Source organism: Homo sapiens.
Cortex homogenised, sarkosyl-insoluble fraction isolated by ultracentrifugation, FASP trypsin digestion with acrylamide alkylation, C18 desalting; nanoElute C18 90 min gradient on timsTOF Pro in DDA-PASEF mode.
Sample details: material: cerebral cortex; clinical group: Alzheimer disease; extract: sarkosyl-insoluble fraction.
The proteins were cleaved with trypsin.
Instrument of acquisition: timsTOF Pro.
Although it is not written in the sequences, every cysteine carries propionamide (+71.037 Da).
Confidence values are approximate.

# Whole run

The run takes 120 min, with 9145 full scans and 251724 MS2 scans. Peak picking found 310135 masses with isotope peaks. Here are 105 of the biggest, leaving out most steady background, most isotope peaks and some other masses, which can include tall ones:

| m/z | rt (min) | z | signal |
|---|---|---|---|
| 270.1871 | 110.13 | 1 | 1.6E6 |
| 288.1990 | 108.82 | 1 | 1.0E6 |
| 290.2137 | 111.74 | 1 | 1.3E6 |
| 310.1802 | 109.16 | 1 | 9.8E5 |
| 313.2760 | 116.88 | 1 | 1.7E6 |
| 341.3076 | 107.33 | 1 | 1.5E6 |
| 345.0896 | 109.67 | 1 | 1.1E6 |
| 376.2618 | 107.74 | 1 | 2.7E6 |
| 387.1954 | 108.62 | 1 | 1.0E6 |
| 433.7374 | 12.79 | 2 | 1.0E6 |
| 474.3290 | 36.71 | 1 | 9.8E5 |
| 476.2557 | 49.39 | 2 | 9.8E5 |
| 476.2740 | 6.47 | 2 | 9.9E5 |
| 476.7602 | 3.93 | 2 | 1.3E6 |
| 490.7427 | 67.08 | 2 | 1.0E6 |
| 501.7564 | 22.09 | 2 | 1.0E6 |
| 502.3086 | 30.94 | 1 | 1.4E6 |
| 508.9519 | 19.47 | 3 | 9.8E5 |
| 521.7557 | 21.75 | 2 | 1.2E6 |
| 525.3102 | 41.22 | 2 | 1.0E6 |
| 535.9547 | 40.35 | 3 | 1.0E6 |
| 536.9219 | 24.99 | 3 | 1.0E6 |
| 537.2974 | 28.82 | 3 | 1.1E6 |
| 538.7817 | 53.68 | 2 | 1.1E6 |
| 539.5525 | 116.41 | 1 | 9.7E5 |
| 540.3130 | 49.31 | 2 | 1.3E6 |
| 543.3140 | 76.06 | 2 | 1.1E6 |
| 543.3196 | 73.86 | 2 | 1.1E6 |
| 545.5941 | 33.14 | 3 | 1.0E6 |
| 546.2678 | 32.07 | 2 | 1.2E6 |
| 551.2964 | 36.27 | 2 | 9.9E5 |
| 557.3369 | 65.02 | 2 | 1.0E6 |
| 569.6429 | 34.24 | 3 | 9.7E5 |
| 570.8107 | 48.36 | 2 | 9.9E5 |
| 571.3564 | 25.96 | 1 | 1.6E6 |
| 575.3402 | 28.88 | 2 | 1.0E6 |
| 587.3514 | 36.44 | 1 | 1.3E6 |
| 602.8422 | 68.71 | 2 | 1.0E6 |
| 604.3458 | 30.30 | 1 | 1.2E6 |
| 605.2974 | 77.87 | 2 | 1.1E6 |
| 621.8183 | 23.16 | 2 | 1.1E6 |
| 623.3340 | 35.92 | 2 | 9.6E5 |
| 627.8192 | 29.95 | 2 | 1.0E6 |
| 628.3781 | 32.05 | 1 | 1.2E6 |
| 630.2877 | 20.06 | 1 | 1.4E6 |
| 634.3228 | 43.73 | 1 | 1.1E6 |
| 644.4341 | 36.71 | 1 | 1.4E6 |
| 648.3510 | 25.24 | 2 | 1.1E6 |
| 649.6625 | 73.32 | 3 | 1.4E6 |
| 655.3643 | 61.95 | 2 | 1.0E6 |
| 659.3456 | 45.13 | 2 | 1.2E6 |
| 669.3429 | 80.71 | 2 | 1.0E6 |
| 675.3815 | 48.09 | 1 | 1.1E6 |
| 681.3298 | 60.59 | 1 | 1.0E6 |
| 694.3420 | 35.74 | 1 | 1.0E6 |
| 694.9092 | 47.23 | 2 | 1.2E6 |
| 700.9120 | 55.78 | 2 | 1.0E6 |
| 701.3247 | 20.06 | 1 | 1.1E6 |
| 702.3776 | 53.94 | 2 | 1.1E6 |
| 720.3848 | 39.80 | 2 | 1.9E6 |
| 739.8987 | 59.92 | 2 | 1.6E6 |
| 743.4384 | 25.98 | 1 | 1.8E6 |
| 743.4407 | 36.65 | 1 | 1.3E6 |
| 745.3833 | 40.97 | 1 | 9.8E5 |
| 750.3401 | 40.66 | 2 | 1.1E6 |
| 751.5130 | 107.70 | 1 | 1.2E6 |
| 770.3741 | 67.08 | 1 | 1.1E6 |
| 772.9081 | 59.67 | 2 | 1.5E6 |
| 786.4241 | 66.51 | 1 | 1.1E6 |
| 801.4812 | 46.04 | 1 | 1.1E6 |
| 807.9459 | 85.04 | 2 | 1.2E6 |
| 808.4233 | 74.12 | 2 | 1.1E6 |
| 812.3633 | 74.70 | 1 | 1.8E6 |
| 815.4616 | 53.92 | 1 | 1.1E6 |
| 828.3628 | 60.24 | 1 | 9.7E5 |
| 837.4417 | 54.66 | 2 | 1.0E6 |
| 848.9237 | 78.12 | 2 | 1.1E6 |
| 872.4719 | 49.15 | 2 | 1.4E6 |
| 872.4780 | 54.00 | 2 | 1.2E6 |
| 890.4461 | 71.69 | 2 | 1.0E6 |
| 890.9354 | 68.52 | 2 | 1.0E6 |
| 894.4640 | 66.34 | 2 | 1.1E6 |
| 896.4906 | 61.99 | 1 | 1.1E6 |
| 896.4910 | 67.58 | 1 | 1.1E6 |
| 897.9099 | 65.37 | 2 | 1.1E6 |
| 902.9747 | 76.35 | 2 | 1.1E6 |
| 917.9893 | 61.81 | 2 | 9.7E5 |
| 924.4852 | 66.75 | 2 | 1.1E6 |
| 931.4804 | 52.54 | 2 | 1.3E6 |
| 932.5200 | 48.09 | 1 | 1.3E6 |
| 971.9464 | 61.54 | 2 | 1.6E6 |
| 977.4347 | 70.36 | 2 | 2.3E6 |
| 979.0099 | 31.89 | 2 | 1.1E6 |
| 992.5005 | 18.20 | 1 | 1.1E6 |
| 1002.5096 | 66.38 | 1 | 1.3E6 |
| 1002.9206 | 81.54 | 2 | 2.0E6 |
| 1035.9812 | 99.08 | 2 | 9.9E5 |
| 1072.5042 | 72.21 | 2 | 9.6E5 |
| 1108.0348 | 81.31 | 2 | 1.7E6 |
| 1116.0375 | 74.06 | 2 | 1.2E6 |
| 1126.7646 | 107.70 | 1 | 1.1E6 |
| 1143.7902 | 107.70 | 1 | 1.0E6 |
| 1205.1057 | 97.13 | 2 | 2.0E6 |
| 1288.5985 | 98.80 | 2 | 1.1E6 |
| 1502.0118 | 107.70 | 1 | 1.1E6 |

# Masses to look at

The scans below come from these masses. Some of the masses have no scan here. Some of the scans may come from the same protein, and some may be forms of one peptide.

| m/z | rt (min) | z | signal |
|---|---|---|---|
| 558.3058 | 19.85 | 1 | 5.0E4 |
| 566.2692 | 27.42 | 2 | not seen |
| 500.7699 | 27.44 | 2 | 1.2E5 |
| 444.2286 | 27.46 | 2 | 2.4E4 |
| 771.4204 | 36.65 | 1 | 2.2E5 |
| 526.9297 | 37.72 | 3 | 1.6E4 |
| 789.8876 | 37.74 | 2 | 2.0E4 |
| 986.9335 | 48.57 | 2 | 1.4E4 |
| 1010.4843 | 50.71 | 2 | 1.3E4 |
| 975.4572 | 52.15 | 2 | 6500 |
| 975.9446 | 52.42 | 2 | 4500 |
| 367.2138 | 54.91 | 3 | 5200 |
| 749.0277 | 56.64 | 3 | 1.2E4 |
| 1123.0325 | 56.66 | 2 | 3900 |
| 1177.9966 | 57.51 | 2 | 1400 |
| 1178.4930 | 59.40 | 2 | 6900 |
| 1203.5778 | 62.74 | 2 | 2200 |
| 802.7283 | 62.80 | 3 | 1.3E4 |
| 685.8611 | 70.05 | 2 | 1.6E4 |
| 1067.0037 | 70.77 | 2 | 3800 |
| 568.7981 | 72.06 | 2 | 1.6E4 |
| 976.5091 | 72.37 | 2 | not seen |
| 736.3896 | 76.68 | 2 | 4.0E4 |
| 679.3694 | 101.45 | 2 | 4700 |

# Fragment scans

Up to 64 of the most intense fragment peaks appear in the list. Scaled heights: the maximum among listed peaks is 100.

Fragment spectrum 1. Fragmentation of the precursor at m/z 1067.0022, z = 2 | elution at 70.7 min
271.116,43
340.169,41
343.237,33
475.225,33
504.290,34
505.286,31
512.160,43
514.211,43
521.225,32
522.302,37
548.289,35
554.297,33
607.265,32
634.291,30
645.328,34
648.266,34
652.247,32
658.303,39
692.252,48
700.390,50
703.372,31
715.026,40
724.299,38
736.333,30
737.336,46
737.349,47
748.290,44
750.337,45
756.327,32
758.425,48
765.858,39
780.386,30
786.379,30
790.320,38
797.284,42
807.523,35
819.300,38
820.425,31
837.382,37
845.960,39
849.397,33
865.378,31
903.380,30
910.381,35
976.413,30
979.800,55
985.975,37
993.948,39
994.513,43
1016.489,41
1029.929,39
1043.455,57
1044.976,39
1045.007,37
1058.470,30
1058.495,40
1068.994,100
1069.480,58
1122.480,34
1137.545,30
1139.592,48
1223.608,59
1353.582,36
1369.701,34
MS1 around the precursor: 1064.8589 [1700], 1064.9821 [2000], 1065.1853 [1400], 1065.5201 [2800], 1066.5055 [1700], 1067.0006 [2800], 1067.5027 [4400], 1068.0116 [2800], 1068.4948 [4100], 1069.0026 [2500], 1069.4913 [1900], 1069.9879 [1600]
First choice: CYCADVIYPM(ox)AVVATAER
Confidence: 60%
Marked peaks: 512.16: b3, 797.28: b6, 910.38: b7, 1058.47: precursor-NH3 2+, 1223.61: y11

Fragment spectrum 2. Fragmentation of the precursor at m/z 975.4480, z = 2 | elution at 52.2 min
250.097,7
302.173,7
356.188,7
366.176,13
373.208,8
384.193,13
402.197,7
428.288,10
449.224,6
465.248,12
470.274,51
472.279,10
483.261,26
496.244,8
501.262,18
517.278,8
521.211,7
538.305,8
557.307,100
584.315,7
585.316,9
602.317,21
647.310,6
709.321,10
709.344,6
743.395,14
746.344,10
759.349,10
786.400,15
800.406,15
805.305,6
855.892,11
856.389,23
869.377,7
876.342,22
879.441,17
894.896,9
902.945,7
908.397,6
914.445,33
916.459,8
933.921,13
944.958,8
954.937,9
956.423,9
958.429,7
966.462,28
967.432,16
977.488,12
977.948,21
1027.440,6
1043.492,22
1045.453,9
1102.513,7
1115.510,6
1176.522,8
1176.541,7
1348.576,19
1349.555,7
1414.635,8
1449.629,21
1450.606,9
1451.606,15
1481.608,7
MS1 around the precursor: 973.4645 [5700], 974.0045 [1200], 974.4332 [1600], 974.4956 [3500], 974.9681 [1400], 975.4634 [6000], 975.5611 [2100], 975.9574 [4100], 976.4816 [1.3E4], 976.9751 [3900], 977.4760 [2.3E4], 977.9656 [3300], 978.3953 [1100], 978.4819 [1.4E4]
First choice: AQTTVTCMENGWSPTPR
Confidence: 99%
Marked peaks: 302.17: internal-TTV, 356.19: y3-NH3, 384.19: b4-H2O, 402.20: b4, 470.27: y4, 483.26: b5-H2O, 501.26: b5, 557.31: y5, 602.32: b6, 743.40: y6, 800.41: y7, 914.45: y8, 1043.49: y9, 1348.58: y11, 1449.63: y12

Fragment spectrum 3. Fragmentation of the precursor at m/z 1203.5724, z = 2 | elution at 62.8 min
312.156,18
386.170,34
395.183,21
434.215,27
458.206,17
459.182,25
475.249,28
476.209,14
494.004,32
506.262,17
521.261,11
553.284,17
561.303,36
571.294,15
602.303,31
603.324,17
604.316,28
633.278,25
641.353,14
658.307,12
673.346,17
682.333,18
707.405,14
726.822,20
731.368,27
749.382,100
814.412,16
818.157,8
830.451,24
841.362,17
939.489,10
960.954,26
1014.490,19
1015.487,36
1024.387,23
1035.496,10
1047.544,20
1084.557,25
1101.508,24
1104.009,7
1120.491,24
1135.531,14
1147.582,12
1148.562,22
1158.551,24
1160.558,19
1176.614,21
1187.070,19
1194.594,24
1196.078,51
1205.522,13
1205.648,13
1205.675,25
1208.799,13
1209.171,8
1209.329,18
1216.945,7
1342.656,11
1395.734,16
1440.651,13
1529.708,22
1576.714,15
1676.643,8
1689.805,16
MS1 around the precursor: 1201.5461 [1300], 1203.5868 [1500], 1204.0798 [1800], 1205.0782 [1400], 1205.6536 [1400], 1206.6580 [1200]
First choice: SICTLQITDTTGSHQFPAMQR
Confidence: 90%
Marked peaks: 434.22: y3, 458.21: b4-H2O, 476.21: b4, 571.29: b5-H2O, 602.30: y5, 749.38: y6, 830.45: b7, 1014.49: y8, 1101.51: y9, 1147.58: b10, 1158.55: y10, 1194.59: precursor-H2O 2+, 1342.66: y12-H2O, 1529.71: b14, 1576.71: y14, 1689.81: y15

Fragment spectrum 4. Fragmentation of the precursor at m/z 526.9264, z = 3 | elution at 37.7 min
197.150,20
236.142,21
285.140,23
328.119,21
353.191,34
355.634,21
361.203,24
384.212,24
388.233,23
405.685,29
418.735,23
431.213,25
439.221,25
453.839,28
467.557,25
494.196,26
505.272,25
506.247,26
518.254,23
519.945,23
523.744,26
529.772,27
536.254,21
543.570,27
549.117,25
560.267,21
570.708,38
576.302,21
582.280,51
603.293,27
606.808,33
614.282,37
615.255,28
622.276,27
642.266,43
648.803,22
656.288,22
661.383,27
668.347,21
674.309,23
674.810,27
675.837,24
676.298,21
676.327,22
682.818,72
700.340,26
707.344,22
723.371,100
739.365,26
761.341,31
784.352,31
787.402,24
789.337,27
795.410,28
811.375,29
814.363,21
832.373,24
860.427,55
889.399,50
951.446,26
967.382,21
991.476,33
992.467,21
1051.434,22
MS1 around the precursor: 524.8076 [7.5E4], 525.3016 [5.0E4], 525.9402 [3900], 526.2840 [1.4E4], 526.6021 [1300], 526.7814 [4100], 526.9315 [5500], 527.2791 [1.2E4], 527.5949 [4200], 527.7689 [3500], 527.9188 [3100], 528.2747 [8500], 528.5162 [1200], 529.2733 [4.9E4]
First choice: TLSNATMHFVSENK
Confidence: 99%
Marked peaks: 576.30: y5, 582.28: y10 2+, 674.31: y12-NH3 2+, 674.81: y12-NH3 2+ 13C, 682.82: y12 2+, 723.37: y6, 739.37: y13 2+, 860.43: y7, 991.48: y8

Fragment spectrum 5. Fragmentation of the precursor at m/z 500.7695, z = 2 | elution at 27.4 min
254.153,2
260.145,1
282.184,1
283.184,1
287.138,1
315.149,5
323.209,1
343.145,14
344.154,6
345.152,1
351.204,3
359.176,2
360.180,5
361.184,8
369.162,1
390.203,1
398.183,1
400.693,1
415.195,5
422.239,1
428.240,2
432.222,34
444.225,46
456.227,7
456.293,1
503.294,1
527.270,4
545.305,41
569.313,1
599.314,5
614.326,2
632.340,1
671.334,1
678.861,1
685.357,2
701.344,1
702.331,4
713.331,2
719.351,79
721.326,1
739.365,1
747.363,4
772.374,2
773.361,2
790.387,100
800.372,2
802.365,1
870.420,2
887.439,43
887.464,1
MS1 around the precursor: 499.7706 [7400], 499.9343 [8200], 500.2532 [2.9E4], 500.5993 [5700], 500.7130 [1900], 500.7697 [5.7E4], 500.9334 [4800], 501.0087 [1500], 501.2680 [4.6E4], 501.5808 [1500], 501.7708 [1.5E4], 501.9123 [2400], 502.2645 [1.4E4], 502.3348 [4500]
First choice: IPACIAGER
Confidence: 99%
Marked peaks: 282.18: b3, 287.14: y2-NH3, 343.15: internal-PAC, 344.15: y3-NH3, 359.18: internal-ACI, 360.18: y6 2+, 361.18: y3, 415.20: y4-NH3, 432.22: y4, 444.23: y8 2+, 456.23: b4, 545.31: y5, 569.31: b5, 701.34: y6-H2O, 702.33: y6-NH3, 719.35: y6, 772.37: y7-H2O, 773.36: y7-NH3, 790.39: y7, 870.42: y8-NH3, 887.44: y8

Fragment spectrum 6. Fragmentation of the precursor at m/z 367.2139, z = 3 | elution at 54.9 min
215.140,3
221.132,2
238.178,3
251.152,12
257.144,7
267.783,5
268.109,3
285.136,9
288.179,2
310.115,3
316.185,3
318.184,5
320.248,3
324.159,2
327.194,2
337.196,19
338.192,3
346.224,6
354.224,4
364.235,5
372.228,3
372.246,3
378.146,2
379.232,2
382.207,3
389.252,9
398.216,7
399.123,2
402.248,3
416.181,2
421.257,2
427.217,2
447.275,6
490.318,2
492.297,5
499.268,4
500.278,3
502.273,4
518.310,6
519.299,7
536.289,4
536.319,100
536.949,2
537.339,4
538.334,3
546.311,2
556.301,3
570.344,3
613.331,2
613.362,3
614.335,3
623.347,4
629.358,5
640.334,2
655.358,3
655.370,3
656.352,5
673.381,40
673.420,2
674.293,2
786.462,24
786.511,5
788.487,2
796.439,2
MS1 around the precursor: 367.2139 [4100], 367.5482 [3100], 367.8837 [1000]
First choice: AEILHFTLR
Confidence: 99%
Marked peaks: 215.14: internal-TL, 251.15: internal-LH, 285.14: internal-HF, 337.20: y5 2+, 364.24: internal-ILH, 372.23: y3-NH3, 389.25: y3, 499.27: internal-LHFT, 518.31: y4-H2O, 519.30: y4-NH3, 536.32: y4, 546.31: b5-H2O, 655.37: y5-H2O, 656.35: y5-NH3, 673.38: y5, 786.46: y6

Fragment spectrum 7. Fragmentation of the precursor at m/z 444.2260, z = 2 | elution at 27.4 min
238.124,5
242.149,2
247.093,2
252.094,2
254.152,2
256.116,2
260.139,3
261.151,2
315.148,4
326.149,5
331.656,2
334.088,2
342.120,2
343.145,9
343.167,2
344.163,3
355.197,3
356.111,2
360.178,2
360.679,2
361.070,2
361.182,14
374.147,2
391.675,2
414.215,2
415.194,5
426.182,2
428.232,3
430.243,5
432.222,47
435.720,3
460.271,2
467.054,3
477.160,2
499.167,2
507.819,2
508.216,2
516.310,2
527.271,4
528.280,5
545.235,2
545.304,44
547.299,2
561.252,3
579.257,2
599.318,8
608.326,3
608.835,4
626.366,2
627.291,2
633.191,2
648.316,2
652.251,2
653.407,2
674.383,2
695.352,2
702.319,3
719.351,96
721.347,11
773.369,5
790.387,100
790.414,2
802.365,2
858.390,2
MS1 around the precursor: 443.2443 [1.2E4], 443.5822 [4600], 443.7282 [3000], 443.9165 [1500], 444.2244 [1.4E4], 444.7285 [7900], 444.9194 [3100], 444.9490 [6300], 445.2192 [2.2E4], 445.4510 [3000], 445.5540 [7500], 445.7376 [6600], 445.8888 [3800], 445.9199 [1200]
Compared with scan 5, this peptide measures about 113.09 Da lighter. The two peak together, so the shorter may have broken off the longer in the ion source. Recurring here: scan 5's y3, y4, y5, y6, y6 2+ and y7. Moved by the same mass: that scan's b4 to 343.15 (b3 here).
First choice: PACIAGER
Confidence: 99%
Marked peaks: 242.15: internal-IAG, 315.15: a3, 343.15: b3, 343.17: y3-H2O, 344.16: y3-NH3, 360.18: y6 2+, 361.18: y3, 414.22: y4-H2O, 415.19: y4-NH3, 432.22: y4, 527.27: b5, 528.28: y5-NH3, 545.30: y5, 702.32: y6-NH3, 719.35: y6, 773.37: y7-NH3, 790.39: y7

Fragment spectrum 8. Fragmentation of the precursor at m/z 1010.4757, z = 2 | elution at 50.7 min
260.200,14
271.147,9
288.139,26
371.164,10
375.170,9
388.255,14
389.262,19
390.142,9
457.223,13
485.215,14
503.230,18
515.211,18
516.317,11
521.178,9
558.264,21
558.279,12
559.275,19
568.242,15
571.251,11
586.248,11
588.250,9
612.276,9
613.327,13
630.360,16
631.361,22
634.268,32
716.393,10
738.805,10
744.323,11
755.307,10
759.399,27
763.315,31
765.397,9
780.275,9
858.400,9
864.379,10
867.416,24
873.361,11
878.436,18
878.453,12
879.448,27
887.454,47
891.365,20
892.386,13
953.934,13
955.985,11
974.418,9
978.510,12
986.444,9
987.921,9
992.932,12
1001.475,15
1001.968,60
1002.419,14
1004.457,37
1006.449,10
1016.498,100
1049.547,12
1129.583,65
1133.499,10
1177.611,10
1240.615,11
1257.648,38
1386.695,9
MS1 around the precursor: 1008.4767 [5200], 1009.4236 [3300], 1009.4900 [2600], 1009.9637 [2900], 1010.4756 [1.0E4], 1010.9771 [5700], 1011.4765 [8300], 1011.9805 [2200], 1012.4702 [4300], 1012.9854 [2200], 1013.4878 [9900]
First choice: LCSQMEQLEQENQQLK
Confidence: 99%
Marked peaks: 260.20: y2, 288.14: b2, 375.17: b3, 388.26: y3, 390.14: internal-CSQ, 485.22: b4-H2O, 503.23: b4, 516.32: y4, 613.33: y5-NH3, 630.36: y5, 634.27: b5, 759.40: y6, 763.32: b6, 858.40: y14-NH3 2+, 873.36: b7-H2O, 887.45: y7, 891.37: b7, 953.93: y15 2+, 986.44: b8-H2O, 1001.48: precursor-H2O 2+, 1001.97: precursor-NH3 2+, 1004.46: b8, 1016.50: y8, 1129.58: y9, 1133.50: b9, 1240.62: y10-NH3, 1257.65: y10, 1386.70: y11

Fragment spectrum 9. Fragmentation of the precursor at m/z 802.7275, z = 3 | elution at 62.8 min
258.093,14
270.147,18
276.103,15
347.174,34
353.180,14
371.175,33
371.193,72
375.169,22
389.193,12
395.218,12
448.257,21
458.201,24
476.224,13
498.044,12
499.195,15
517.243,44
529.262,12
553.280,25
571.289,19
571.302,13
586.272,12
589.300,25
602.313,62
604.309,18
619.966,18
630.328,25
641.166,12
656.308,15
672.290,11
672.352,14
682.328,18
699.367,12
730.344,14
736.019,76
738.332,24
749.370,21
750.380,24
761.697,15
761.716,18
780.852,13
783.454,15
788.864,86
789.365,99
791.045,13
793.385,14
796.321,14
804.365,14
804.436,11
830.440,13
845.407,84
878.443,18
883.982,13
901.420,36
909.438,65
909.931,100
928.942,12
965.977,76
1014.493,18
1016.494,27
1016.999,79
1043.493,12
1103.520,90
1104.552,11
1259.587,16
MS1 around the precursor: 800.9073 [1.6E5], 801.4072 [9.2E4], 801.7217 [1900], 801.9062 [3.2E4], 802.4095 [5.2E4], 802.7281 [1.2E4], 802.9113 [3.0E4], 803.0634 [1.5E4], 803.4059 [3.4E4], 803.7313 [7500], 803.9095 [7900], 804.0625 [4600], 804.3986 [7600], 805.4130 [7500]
The same neutral mass as scan 3, at another charge and at about the same time. Recurring here: that scan's b7, y5, y6 and y8.
First choice: SICTLQITDTTGSHQFPAMQR
Confidence: 99%
Marked peaks: 258.09: internal-CT-H2O, 276.10: internal-CT, 347.17: a3, 375.17: b3, 458.20: b4-H2O, 476.22: b4, 517.24: internal-CTLQ, 571.29: b5-H2O, 589.30: b5, 602.31: y5, 736.02: y19 3+, 738.33: y13 2+, 749.37: y6, 788.86: y14 2+, 789.37: y14 2+ 13C, 830.44: b7, 845.41: y15 2+, 909.44: y16 2+, 965.98: y17 2+, 1014.49: y8, 1016.49: y18 2+, 1043.49: b19-H2O 2+, 1103.52: y19 2+, 1259.59: y11

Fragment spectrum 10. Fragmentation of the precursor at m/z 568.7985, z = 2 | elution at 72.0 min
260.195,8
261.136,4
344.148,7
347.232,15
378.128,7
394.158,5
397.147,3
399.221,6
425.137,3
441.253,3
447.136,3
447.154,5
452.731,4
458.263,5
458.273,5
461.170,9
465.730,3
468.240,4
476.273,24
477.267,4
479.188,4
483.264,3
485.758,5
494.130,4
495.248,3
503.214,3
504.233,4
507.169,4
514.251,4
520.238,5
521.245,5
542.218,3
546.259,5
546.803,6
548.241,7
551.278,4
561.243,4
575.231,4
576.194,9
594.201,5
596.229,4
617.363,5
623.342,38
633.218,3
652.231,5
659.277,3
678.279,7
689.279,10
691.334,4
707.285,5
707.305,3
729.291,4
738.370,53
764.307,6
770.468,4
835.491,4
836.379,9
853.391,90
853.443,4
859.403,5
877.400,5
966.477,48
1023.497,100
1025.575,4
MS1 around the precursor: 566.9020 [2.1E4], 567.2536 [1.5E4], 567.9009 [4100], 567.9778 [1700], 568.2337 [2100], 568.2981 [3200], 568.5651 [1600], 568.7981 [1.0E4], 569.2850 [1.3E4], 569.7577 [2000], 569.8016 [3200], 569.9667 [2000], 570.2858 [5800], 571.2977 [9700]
First choice: LGLDDFESLK
Confidence: 99%
Marked peaks: 260.20: y2, 347.23: y3, 378.13: internal-DDF, 399.22: b4, 458.26: y4-H2O, 476.27: y4, 507.17: internal-DDFE, 514.25: b5, 623.34: y5, 738.37: y6, 836.38: y7-NH3, 853.39: y7, 877.40: b8, 966.48: y8, 1023.50: y9

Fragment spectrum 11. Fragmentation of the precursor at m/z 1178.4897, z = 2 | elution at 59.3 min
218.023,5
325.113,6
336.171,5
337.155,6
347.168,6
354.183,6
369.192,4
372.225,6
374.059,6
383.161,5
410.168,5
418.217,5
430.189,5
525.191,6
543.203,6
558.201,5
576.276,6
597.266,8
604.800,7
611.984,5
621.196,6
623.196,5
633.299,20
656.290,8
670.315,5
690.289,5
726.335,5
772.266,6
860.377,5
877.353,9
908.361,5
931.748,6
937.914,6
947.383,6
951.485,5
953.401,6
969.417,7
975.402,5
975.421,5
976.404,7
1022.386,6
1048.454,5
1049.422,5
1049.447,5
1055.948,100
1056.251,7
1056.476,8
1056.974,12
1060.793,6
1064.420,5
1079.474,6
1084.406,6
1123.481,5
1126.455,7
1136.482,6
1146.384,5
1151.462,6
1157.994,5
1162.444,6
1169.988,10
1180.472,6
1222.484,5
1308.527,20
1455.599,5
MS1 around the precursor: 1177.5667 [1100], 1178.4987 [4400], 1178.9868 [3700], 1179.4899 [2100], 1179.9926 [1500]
First choice: NMPGDSADLFGDGTTEDGSAAN(deam)GR
Confidence: 80%
Marked peaks: 347.17: y3, 543.20: internal-PGDSAD, 576.28: y6, 633.30: y7, 877.35: y9, 1048.45: b10, 1055.95: y22 2+, 1079.47: y11, 1136.48: y12, 1169.99: precursor-NH3 2+, 1308.53: y14, 1455.60: y15

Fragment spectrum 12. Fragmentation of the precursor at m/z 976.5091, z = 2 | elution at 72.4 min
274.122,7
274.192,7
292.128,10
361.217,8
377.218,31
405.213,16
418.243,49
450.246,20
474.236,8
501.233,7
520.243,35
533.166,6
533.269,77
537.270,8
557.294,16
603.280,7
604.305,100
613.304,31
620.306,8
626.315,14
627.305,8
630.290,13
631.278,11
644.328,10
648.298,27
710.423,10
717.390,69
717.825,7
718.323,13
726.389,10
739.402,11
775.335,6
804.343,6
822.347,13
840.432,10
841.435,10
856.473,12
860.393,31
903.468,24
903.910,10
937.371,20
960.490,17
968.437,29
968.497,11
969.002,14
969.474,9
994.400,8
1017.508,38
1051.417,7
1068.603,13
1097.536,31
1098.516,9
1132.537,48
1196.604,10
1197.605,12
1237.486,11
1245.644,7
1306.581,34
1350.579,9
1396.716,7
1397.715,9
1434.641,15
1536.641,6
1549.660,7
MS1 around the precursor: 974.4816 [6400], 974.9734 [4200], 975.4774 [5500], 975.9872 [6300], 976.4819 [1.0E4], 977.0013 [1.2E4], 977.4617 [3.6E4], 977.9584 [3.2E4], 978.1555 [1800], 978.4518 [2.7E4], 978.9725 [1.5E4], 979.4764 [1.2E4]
First choice: EGAAGAGVAQ(deam)AGPLVDGELLR
Confidence: 40%
Runners-up: EGAAGAGVAQAGPLVDGELLR selected as M+1 (prob. 5%)
Marked peaks under the best match: 613.30: b8, 739.40: y15-H2O 2+, 903.47: y20-NH3 2+, 1068.60: y10

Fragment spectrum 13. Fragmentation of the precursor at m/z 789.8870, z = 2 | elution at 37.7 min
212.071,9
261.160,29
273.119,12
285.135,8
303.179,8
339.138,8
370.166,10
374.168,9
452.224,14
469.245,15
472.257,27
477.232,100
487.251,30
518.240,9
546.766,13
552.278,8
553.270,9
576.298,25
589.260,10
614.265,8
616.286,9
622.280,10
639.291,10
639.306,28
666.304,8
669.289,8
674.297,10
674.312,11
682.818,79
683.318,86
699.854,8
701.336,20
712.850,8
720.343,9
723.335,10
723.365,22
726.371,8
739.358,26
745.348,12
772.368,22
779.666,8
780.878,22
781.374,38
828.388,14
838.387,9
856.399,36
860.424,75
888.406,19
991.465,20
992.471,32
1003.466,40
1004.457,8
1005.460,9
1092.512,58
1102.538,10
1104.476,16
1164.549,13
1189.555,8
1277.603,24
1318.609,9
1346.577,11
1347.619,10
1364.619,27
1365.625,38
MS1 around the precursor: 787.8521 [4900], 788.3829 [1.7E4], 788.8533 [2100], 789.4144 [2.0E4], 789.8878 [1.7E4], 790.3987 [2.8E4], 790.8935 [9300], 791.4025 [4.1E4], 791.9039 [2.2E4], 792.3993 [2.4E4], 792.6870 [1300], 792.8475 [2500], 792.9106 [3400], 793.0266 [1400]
The same neutral mass as scan 4, at another charge and at about the same time. Recurring here: that scan's y5, y6, y7, y8, y12 2+ and y13 2+.
First choice: TLSNATMHFVSENK
Confidence: 99%
Marked peaks: 273.12: internal-SNA, 285.14: internal-HF, 374.17: internal-SNAT, 469.25: b5-H2O, 477.23: y4, 487.25: b5, 546.77: y9 2+, 576.30: y5, 639.31: y11 2+, 674.30: y12-NH3 2+, 682.82: y12 2+, 683.32: y12 2+ 13C, 701.34: b7-H2O, 723.37: y6, 739.36: y13 2+, 780.88: precursor-H2O 2+, 781.37: precursor-NH3 2+, 838.39: b8-H2O, 856.40: b8, 860.42: y7, 991.47: y8, 1003.47: b9, 1092.51: y9, 1102.54: b10, 1189.56: b11, 1277.60: y11, 1318.61: b12, 1364.62: y12, 1365.63: y12 13C

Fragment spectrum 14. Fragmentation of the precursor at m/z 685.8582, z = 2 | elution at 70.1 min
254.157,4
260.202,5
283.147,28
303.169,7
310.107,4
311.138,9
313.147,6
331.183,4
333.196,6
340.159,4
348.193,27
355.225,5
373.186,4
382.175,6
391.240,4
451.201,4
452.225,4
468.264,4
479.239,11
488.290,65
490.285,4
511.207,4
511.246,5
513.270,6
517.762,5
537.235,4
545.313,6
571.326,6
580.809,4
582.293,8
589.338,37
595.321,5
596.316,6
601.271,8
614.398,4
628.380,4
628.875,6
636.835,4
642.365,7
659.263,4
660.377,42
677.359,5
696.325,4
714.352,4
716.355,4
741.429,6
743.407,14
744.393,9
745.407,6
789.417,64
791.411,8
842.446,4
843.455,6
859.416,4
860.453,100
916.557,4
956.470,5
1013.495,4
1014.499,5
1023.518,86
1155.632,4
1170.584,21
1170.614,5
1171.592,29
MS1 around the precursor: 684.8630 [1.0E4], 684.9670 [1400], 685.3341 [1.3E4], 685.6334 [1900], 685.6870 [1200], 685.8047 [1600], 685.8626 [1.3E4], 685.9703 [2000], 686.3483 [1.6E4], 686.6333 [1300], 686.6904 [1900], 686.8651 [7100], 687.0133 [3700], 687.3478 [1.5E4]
First choice: SLFYAEATPMLK
Confidence: 99%
Marked peaks: 260.20: y2, 283.15: internal-FY-CO, 311.14: internal-FY, 348.19: b3, 382.18: internal-FYA, 391.24: y3, 488.29: y4, 511.25: b4, 571.33: y5-H2O, 582.29: b5, 589.34: y5, 642.37: y6-H2O, 660.38: y6, 789.42: y7, 842.45: y8-H2O, 860.45: y8, 1023.52: y9, 1170.58: y10, 1171.59: y10 13C

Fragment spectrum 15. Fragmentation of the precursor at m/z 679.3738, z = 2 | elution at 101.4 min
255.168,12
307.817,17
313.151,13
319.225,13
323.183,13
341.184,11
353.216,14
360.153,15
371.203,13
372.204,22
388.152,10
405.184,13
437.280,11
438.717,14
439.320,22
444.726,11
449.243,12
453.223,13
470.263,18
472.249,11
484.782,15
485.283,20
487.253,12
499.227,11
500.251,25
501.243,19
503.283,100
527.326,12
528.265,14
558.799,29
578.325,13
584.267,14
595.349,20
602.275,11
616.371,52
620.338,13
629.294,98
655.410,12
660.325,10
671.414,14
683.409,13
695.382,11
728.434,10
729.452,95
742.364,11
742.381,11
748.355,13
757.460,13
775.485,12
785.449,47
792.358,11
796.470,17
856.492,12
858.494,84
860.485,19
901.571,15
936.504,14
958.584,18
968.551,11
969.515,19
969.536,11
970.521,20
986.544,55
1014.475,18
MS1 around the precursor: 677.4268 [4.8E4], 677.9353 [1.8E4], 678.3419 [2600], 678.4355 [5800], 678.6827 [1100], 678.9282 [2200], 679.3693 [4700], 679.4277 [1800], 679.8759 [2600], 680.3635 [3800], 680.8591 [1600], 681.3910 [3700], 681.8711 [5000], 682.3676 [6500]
First choice: (pyro)-ELFQELLNLEK
Confidence: 75%
Marked peaks: 470.26: internal-ELLN, 500.25: b4, 503.28: y4, 558.80: y9-NH3 2+, 616.37: y5, 629.29: b5, 729.45: y6, 742.38: b6, 858.49: y7, 968.55: y8-H2O, 969.52: b8, 970.52: b8 13C, 986.54: y8

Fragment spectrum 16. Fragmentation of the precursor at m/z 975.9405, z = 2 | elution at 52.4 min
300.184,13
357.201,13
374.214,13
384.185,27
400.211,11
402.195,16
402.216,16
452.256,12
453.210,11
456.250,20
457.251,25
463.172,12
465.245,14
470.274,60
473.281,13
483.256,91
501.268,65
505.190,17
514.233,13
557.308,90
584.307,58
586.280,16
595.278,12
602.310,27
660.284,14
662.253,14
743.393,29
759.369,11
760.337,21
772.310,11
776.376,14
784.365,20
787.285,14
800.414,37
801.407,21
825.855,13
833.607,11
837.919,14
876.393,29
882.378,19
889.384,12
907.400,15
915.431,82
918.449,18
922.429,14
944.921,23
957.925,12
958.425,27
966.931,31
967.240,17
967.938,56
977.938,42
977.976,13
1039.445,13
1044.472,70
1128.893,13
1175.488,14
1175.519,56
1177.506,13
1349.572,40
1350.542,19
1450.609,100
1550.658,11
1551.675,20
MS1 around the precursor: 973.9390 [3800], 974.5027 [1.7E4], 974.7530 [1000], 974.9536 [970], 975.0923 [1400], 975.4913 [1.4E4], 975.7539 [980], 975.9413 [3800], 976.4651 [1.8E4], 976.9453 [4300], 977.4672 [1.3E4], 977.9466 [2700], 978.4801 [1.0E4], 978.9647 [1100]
Relative to scan 2, the neutral mass is about 0.99 Da heavier. The peaks in common include that scan's b4, b5, b6, y4, y5, y6 and y7. Shifted by that mass: scan 2's y8 to 915.43, y9 to 1044.47, y11 to 1349.57, y12 to 1450.61.
First choice: AQTTVTCMEN(deam)GWSPTPR
Confidence: 99%
Marked peaks: 384.19: b4-H2O, 402.20: b4, 452.26: y4-H2O, 470.27: y4, 483.26: b5-H2O, 501.27: b5, 514.23: y9-NH3 2+, 557.31: y5, 584.31: b6-H2O, 602.31: b6, 743.39: y6, 776.38: b7, 800.41: y7, 825.86: y14 2+, 876.39: y15 2+, 889.38: b8-H2O, 907.40: b8, 915.43: y8, 966.93: precursor-H2O 2+, 1044.47: y9, 1175.52: y10, 1349.57: y11, 1450.61: y12

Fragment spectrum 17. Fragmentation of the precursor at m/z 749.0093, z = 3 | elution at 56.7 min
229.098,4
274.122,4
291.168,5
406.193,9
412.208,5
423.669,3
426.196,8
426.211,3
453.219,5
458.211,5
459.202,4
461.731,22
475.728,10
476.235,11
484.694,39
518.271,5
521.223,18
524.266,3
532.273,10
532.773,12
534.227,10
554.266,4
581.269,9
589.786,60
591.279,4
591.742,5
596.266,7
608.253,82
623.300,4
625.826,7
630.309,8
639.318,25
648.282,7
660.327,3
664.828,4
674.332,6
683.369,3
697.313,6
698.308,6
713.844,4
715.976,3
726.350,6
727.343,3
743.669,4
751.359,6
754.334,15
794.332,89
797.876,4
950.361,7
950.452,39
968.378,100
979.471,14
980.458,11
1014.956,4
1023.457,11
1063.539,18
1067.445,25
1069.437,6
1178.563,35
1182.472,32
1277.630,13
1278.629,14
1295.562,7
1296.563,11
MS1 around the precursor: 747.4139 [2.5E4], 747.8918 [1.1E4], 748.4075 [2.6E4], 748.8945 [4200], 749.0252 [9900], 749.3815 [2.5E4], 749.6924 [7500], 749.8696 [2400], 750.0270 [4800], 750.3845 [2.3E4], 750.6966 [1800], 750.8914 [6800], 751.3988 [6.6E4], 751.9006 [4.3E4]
First choice: AQQMHTGPVLDVCWSDDGSK
Confidence: 99%
Marked peaks: 274.12: internal-VC, 291.17: y3, 406.19: y4, 426.20: b8 2+, 459.20: b4, 475.73: b9 2+, 484.69: y8 2+, 521.22: y5, 532.27: b10 2+, 532.77: b10 2+ 13C, 534.23: y9 2+, 581.27: b11-NH3 2+, 589.79: b11 2+, 591.74: y10 2+, 596.27: b5, 608.25: y6, 630.31: b12-H2O 2+, 639.32: b12 2+, 648.28: y11 2+, 697.31: b6, 726.35: b13 2+, 754.33: b7, 794.33: y7, 950.36: y8-H2O, 950.45: b9, 968.38: y8, 1014.96: y18-NH3 2+, 1023.46: y18 2+, 1063.54: b10, 1067.45: y9, 1178.56: b11, 1182.47: y10, 1277.63: b12, 1278.63: b12 13C, 1295.56: y11

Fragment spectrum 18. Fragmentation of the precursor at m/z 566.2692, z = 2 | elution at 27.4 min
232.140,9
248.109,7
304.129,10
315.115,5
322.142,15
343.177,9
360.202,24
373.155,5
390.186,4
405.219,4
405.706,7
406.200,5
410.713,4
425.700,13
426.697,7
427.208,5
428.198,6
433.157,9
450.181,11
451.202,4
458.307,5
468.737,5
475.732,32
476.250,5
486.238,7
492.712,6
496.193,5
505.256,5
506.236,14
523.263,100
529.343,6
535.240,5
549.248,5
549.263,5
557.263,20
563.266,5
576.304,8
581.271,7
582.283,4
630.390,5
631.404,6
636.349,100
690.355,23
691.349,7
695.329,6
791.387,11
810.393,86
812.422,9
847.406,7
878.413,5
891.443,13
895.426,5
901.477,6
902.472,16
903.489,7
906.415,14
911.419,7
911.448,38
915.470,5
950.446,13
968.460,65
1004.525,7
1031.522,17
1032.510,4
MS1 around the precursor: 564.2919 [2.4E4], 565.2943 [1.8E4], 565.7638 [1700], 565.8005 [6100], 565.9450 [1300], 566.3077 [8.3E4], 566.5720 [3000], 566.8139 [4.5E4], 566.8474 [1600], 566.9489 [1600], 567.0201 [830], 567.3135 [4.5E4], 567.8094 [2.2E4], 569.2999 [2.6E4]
First choice: YGTCIYQGR
Confidence: 99%
Marked peaks: 232.14: y2, 304.13: b3-H2O, 322.14: b3, 343.18: y3-NH3, 360.20: y3, 405.22: internal-IYQ, 405.71: y6 2+, 451.20: internal-CIY, 475.73: y8-H2O 2+, 496.19: b4, 505.26: y4-H2O, 506.24: y4-NH3, 523.26: y4, 557.26: precursor-H2O 2+, 636.35: y5, 810.39: y6, 911.45: y7, 950.45: y8-H2O, 968.46: y8

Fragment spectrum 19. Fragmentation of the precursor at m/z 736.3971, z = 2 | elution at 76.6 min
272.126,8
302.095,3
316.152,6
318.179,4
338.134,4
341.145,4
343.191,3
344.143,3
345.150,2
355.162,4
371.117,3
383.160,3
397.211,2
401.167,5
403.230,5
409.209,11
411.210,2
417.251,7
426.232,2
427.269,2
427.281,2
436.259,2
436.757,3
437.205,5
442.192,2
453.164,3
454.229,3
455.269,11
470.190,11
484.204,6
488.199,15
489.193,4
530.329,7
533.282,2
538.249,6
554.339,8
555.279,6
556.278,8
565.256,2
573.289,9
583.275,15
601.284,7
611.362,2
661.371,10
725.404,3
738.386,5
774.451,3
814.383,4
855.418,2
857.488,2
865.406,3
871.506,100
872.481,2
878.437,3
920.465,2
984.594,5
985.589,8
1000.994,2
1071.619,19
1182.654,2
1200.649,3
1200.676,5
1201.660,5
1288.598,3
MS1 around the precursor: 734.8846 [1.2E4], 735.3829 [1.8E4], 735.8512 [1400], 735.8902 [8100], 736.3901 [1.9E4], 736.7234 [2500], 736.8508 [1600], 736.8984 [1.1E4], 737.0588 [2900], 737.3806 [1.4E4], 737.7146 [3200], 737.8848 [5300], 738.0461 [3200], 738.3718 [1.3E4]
First choice: GDVESIPIMLVGNK
Confidence: 99%
Marked peaks: 272.13: b3, 316.15: internal-VES, 318.18: y3, 383.16: b4-H2O, 401.17: b4, 417.25: y4, 436.26: y8 2+, 455.27: internal-IPIM, 470.19: b5-H2O, 488.20: b5, 530.33: y5, 554.34: internal-PIMLV, 573.29: a6, 583.28: b6-H2O, 601.28: b6, 611.36: internal-PIMLVG, 661.37: y6, 774.45: y7, 871.51: y8, 984.59: y9, 1071.62: y10, 1182.65: y11-H2O, 1200.68: y11

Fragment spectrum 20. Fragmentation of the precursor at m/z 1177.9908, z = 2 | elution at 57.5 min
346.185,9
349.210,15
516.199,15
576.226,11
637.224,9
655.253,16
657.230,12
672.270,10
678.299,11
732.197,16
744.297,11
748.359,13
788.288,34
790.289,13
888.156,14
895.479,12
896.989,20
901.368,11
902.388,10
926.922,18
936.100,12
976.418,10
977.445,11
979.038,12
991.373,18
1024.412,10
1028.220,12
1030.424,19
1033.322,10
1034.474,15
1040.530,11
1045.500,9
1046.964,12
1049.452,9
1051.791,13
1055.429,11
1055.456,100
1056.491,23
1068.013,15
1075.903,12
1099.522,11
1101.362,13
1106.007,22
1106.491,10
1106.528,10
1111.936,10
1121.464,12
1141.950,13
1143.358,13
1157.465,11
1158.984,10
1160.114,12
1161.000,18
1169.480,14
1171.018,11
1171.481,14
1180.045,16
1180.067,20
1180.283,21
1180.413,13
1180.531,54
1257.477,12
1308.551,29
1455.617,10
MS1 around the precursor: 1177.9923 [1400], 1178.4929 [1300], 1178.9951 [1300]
First choice: NMPGDSADLFGDGTTEDGSAANGR
Confidence: 60%
Marked peaks: 346.19: y3, 655.25: b7-H2O, 788.29: b8, 901.37: b9, 977.45: y10, 1030.42: b10-H2O, 1055.46: y22 2+, 1169.48: precursor-NH3 2+

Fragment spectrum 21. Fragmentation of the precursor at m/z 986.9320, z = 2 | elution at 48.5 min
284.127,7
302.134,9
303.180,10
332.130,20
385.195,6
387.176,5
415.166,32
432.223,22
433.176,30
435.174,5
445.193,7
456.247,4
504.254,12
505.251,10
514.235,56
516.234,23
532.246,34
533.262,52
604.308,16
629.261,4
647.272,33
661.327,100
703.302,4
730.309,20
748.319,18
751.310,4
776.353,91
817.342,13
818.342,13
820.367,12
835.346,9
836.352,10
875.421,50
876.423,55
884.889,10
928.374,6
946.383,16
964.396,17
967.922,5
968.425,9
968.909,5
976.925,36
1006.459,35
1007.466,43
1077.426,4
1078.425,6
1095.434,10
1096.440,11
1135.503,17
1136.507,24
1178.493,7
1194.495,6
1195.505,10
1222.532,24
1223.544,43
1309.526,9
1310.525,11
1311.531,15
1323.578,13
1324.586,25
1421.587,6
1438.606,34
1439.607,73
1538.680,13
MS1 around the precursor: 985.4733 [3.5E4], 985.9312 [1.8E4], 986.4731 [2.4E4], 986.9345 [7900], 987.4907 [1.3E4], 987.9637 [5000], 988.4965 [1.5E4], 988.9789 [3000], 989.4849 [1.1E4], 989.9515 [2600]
First choice: MALSTASDDRCWNGM(ox)AR selected as M+1
Confidence: 30%
Runners-up: MAMTAGTTTTFPM(ox)SN(deam)HTR (prob. 10%)
Marked peaks under the best match: 385.20: b4-H2O, 504.25: b5, 516.23: b10-NH3 2+, 1178.49: y9-NH3, 1195.51: y9, 1222.53: b11, 1223.54: b11 13C, 1310.53: y10, 1311.53: y10 13C

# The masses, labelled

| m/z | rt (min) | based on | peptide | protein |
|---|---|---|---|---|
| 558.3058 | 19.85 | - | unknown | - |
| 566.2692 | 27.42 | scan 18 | YGTCIYQGR | DEFA3 (or a close relative) |
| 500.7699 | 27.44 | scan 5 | IPACIAGER | DEFA3 (or a close relative) |
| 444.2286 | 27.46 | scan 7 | PACIAGER | DEFA3 (or a close relative) |
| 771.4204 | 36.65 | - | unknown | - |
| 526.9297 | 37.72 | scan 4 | TLSNATMHFVSENK | CYRIA |
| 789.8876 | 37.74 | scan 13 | TLSNATMHFVSENK | CYRIA |
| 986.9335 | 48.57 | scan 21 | MALSTASDDRCWNGM(ox)AR selected as M+1 (only a guess) | - |
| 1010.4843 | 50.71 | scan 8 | LCSQMEQLEQENQQLK | GRIPAP1 |
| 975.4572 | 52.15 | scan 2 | AQTTVTCMENGWSPTPR | CFH |
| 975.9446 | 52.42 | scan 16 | AQTTVTCMEN(deam)GWSPTPR | CFH |
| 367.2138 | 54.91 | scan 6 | AEILHFTLR | CYRIA (or a close relative) |
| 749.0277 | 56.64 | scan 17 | AQQMHTGPVLDVCWSDDGSK | RAE1 |
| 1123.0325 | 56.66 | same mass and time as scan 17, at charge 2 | AQQMHTGPVLDVCWSDDGSK | RAE1 |
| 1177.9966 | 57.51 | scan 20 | NMPGDSADLFGDGTTEDGSAANGR (uncertain) | ATCAY, if the peptide is right |
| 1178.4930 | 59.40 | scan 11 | NMPGDSADLFGDGTTEDGSAAN(deam)GR (uncertain) | ATCAY, if the peptide is right |
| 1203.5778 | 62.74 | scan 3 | SICTLQITDTTGSHQFPAMQR | DIRAS2 |
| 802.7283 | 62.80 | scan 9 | SICTLQITDTTGSHQFPAMQR | DIRAS2 |
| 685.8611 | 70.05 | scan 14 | SLFYAEATPMLK | CYRIA (or a close relative) |
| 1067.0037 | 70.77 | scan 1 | CYCADVIYPM(ox)AVVATAER (uncertain) | RAE1, if the peptide is right |
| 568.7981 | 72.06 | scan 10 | LGLDDFESLK | STK38L |
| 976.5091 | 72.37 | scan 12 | EGAAGAGVAQ(deam)AGPLVDGELLR (only a guess) | GRIPAP1, if the peptide is right |
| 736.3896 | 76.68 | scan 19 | GDVESIPIMLVGNK | DIRAS2 |
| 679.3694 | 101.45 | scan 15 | (pyro)-ELFQELLNLEK (uncertain) | DIRAS2, if the peptide is right |

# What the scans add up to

- Scans 3, 9 and 19: 2 peptides of GTP-binding protein Di-Ras2 (DIRAS2, Q96HU8). These scans cover residues 53-73 and 109-122 of its 199 residues. Scan 15 may belong here too.
- Scans 4, 6, 13 and 14: 3 peptides of CYFIP-related Rac1 interactor A (CYRIA, Q9H0Q0). These scans cover residues 132-140 and 187-212 of its 323 residues. 2 of the peptides could also come from a close relative.
- Scans 5, 7 and 18: 3 peptides of Neutrophil defensin 3 (DEFA3, P59666). These scans cover residues 70-78 and 80-88 of its 94 residues. Each could also come from a close relative.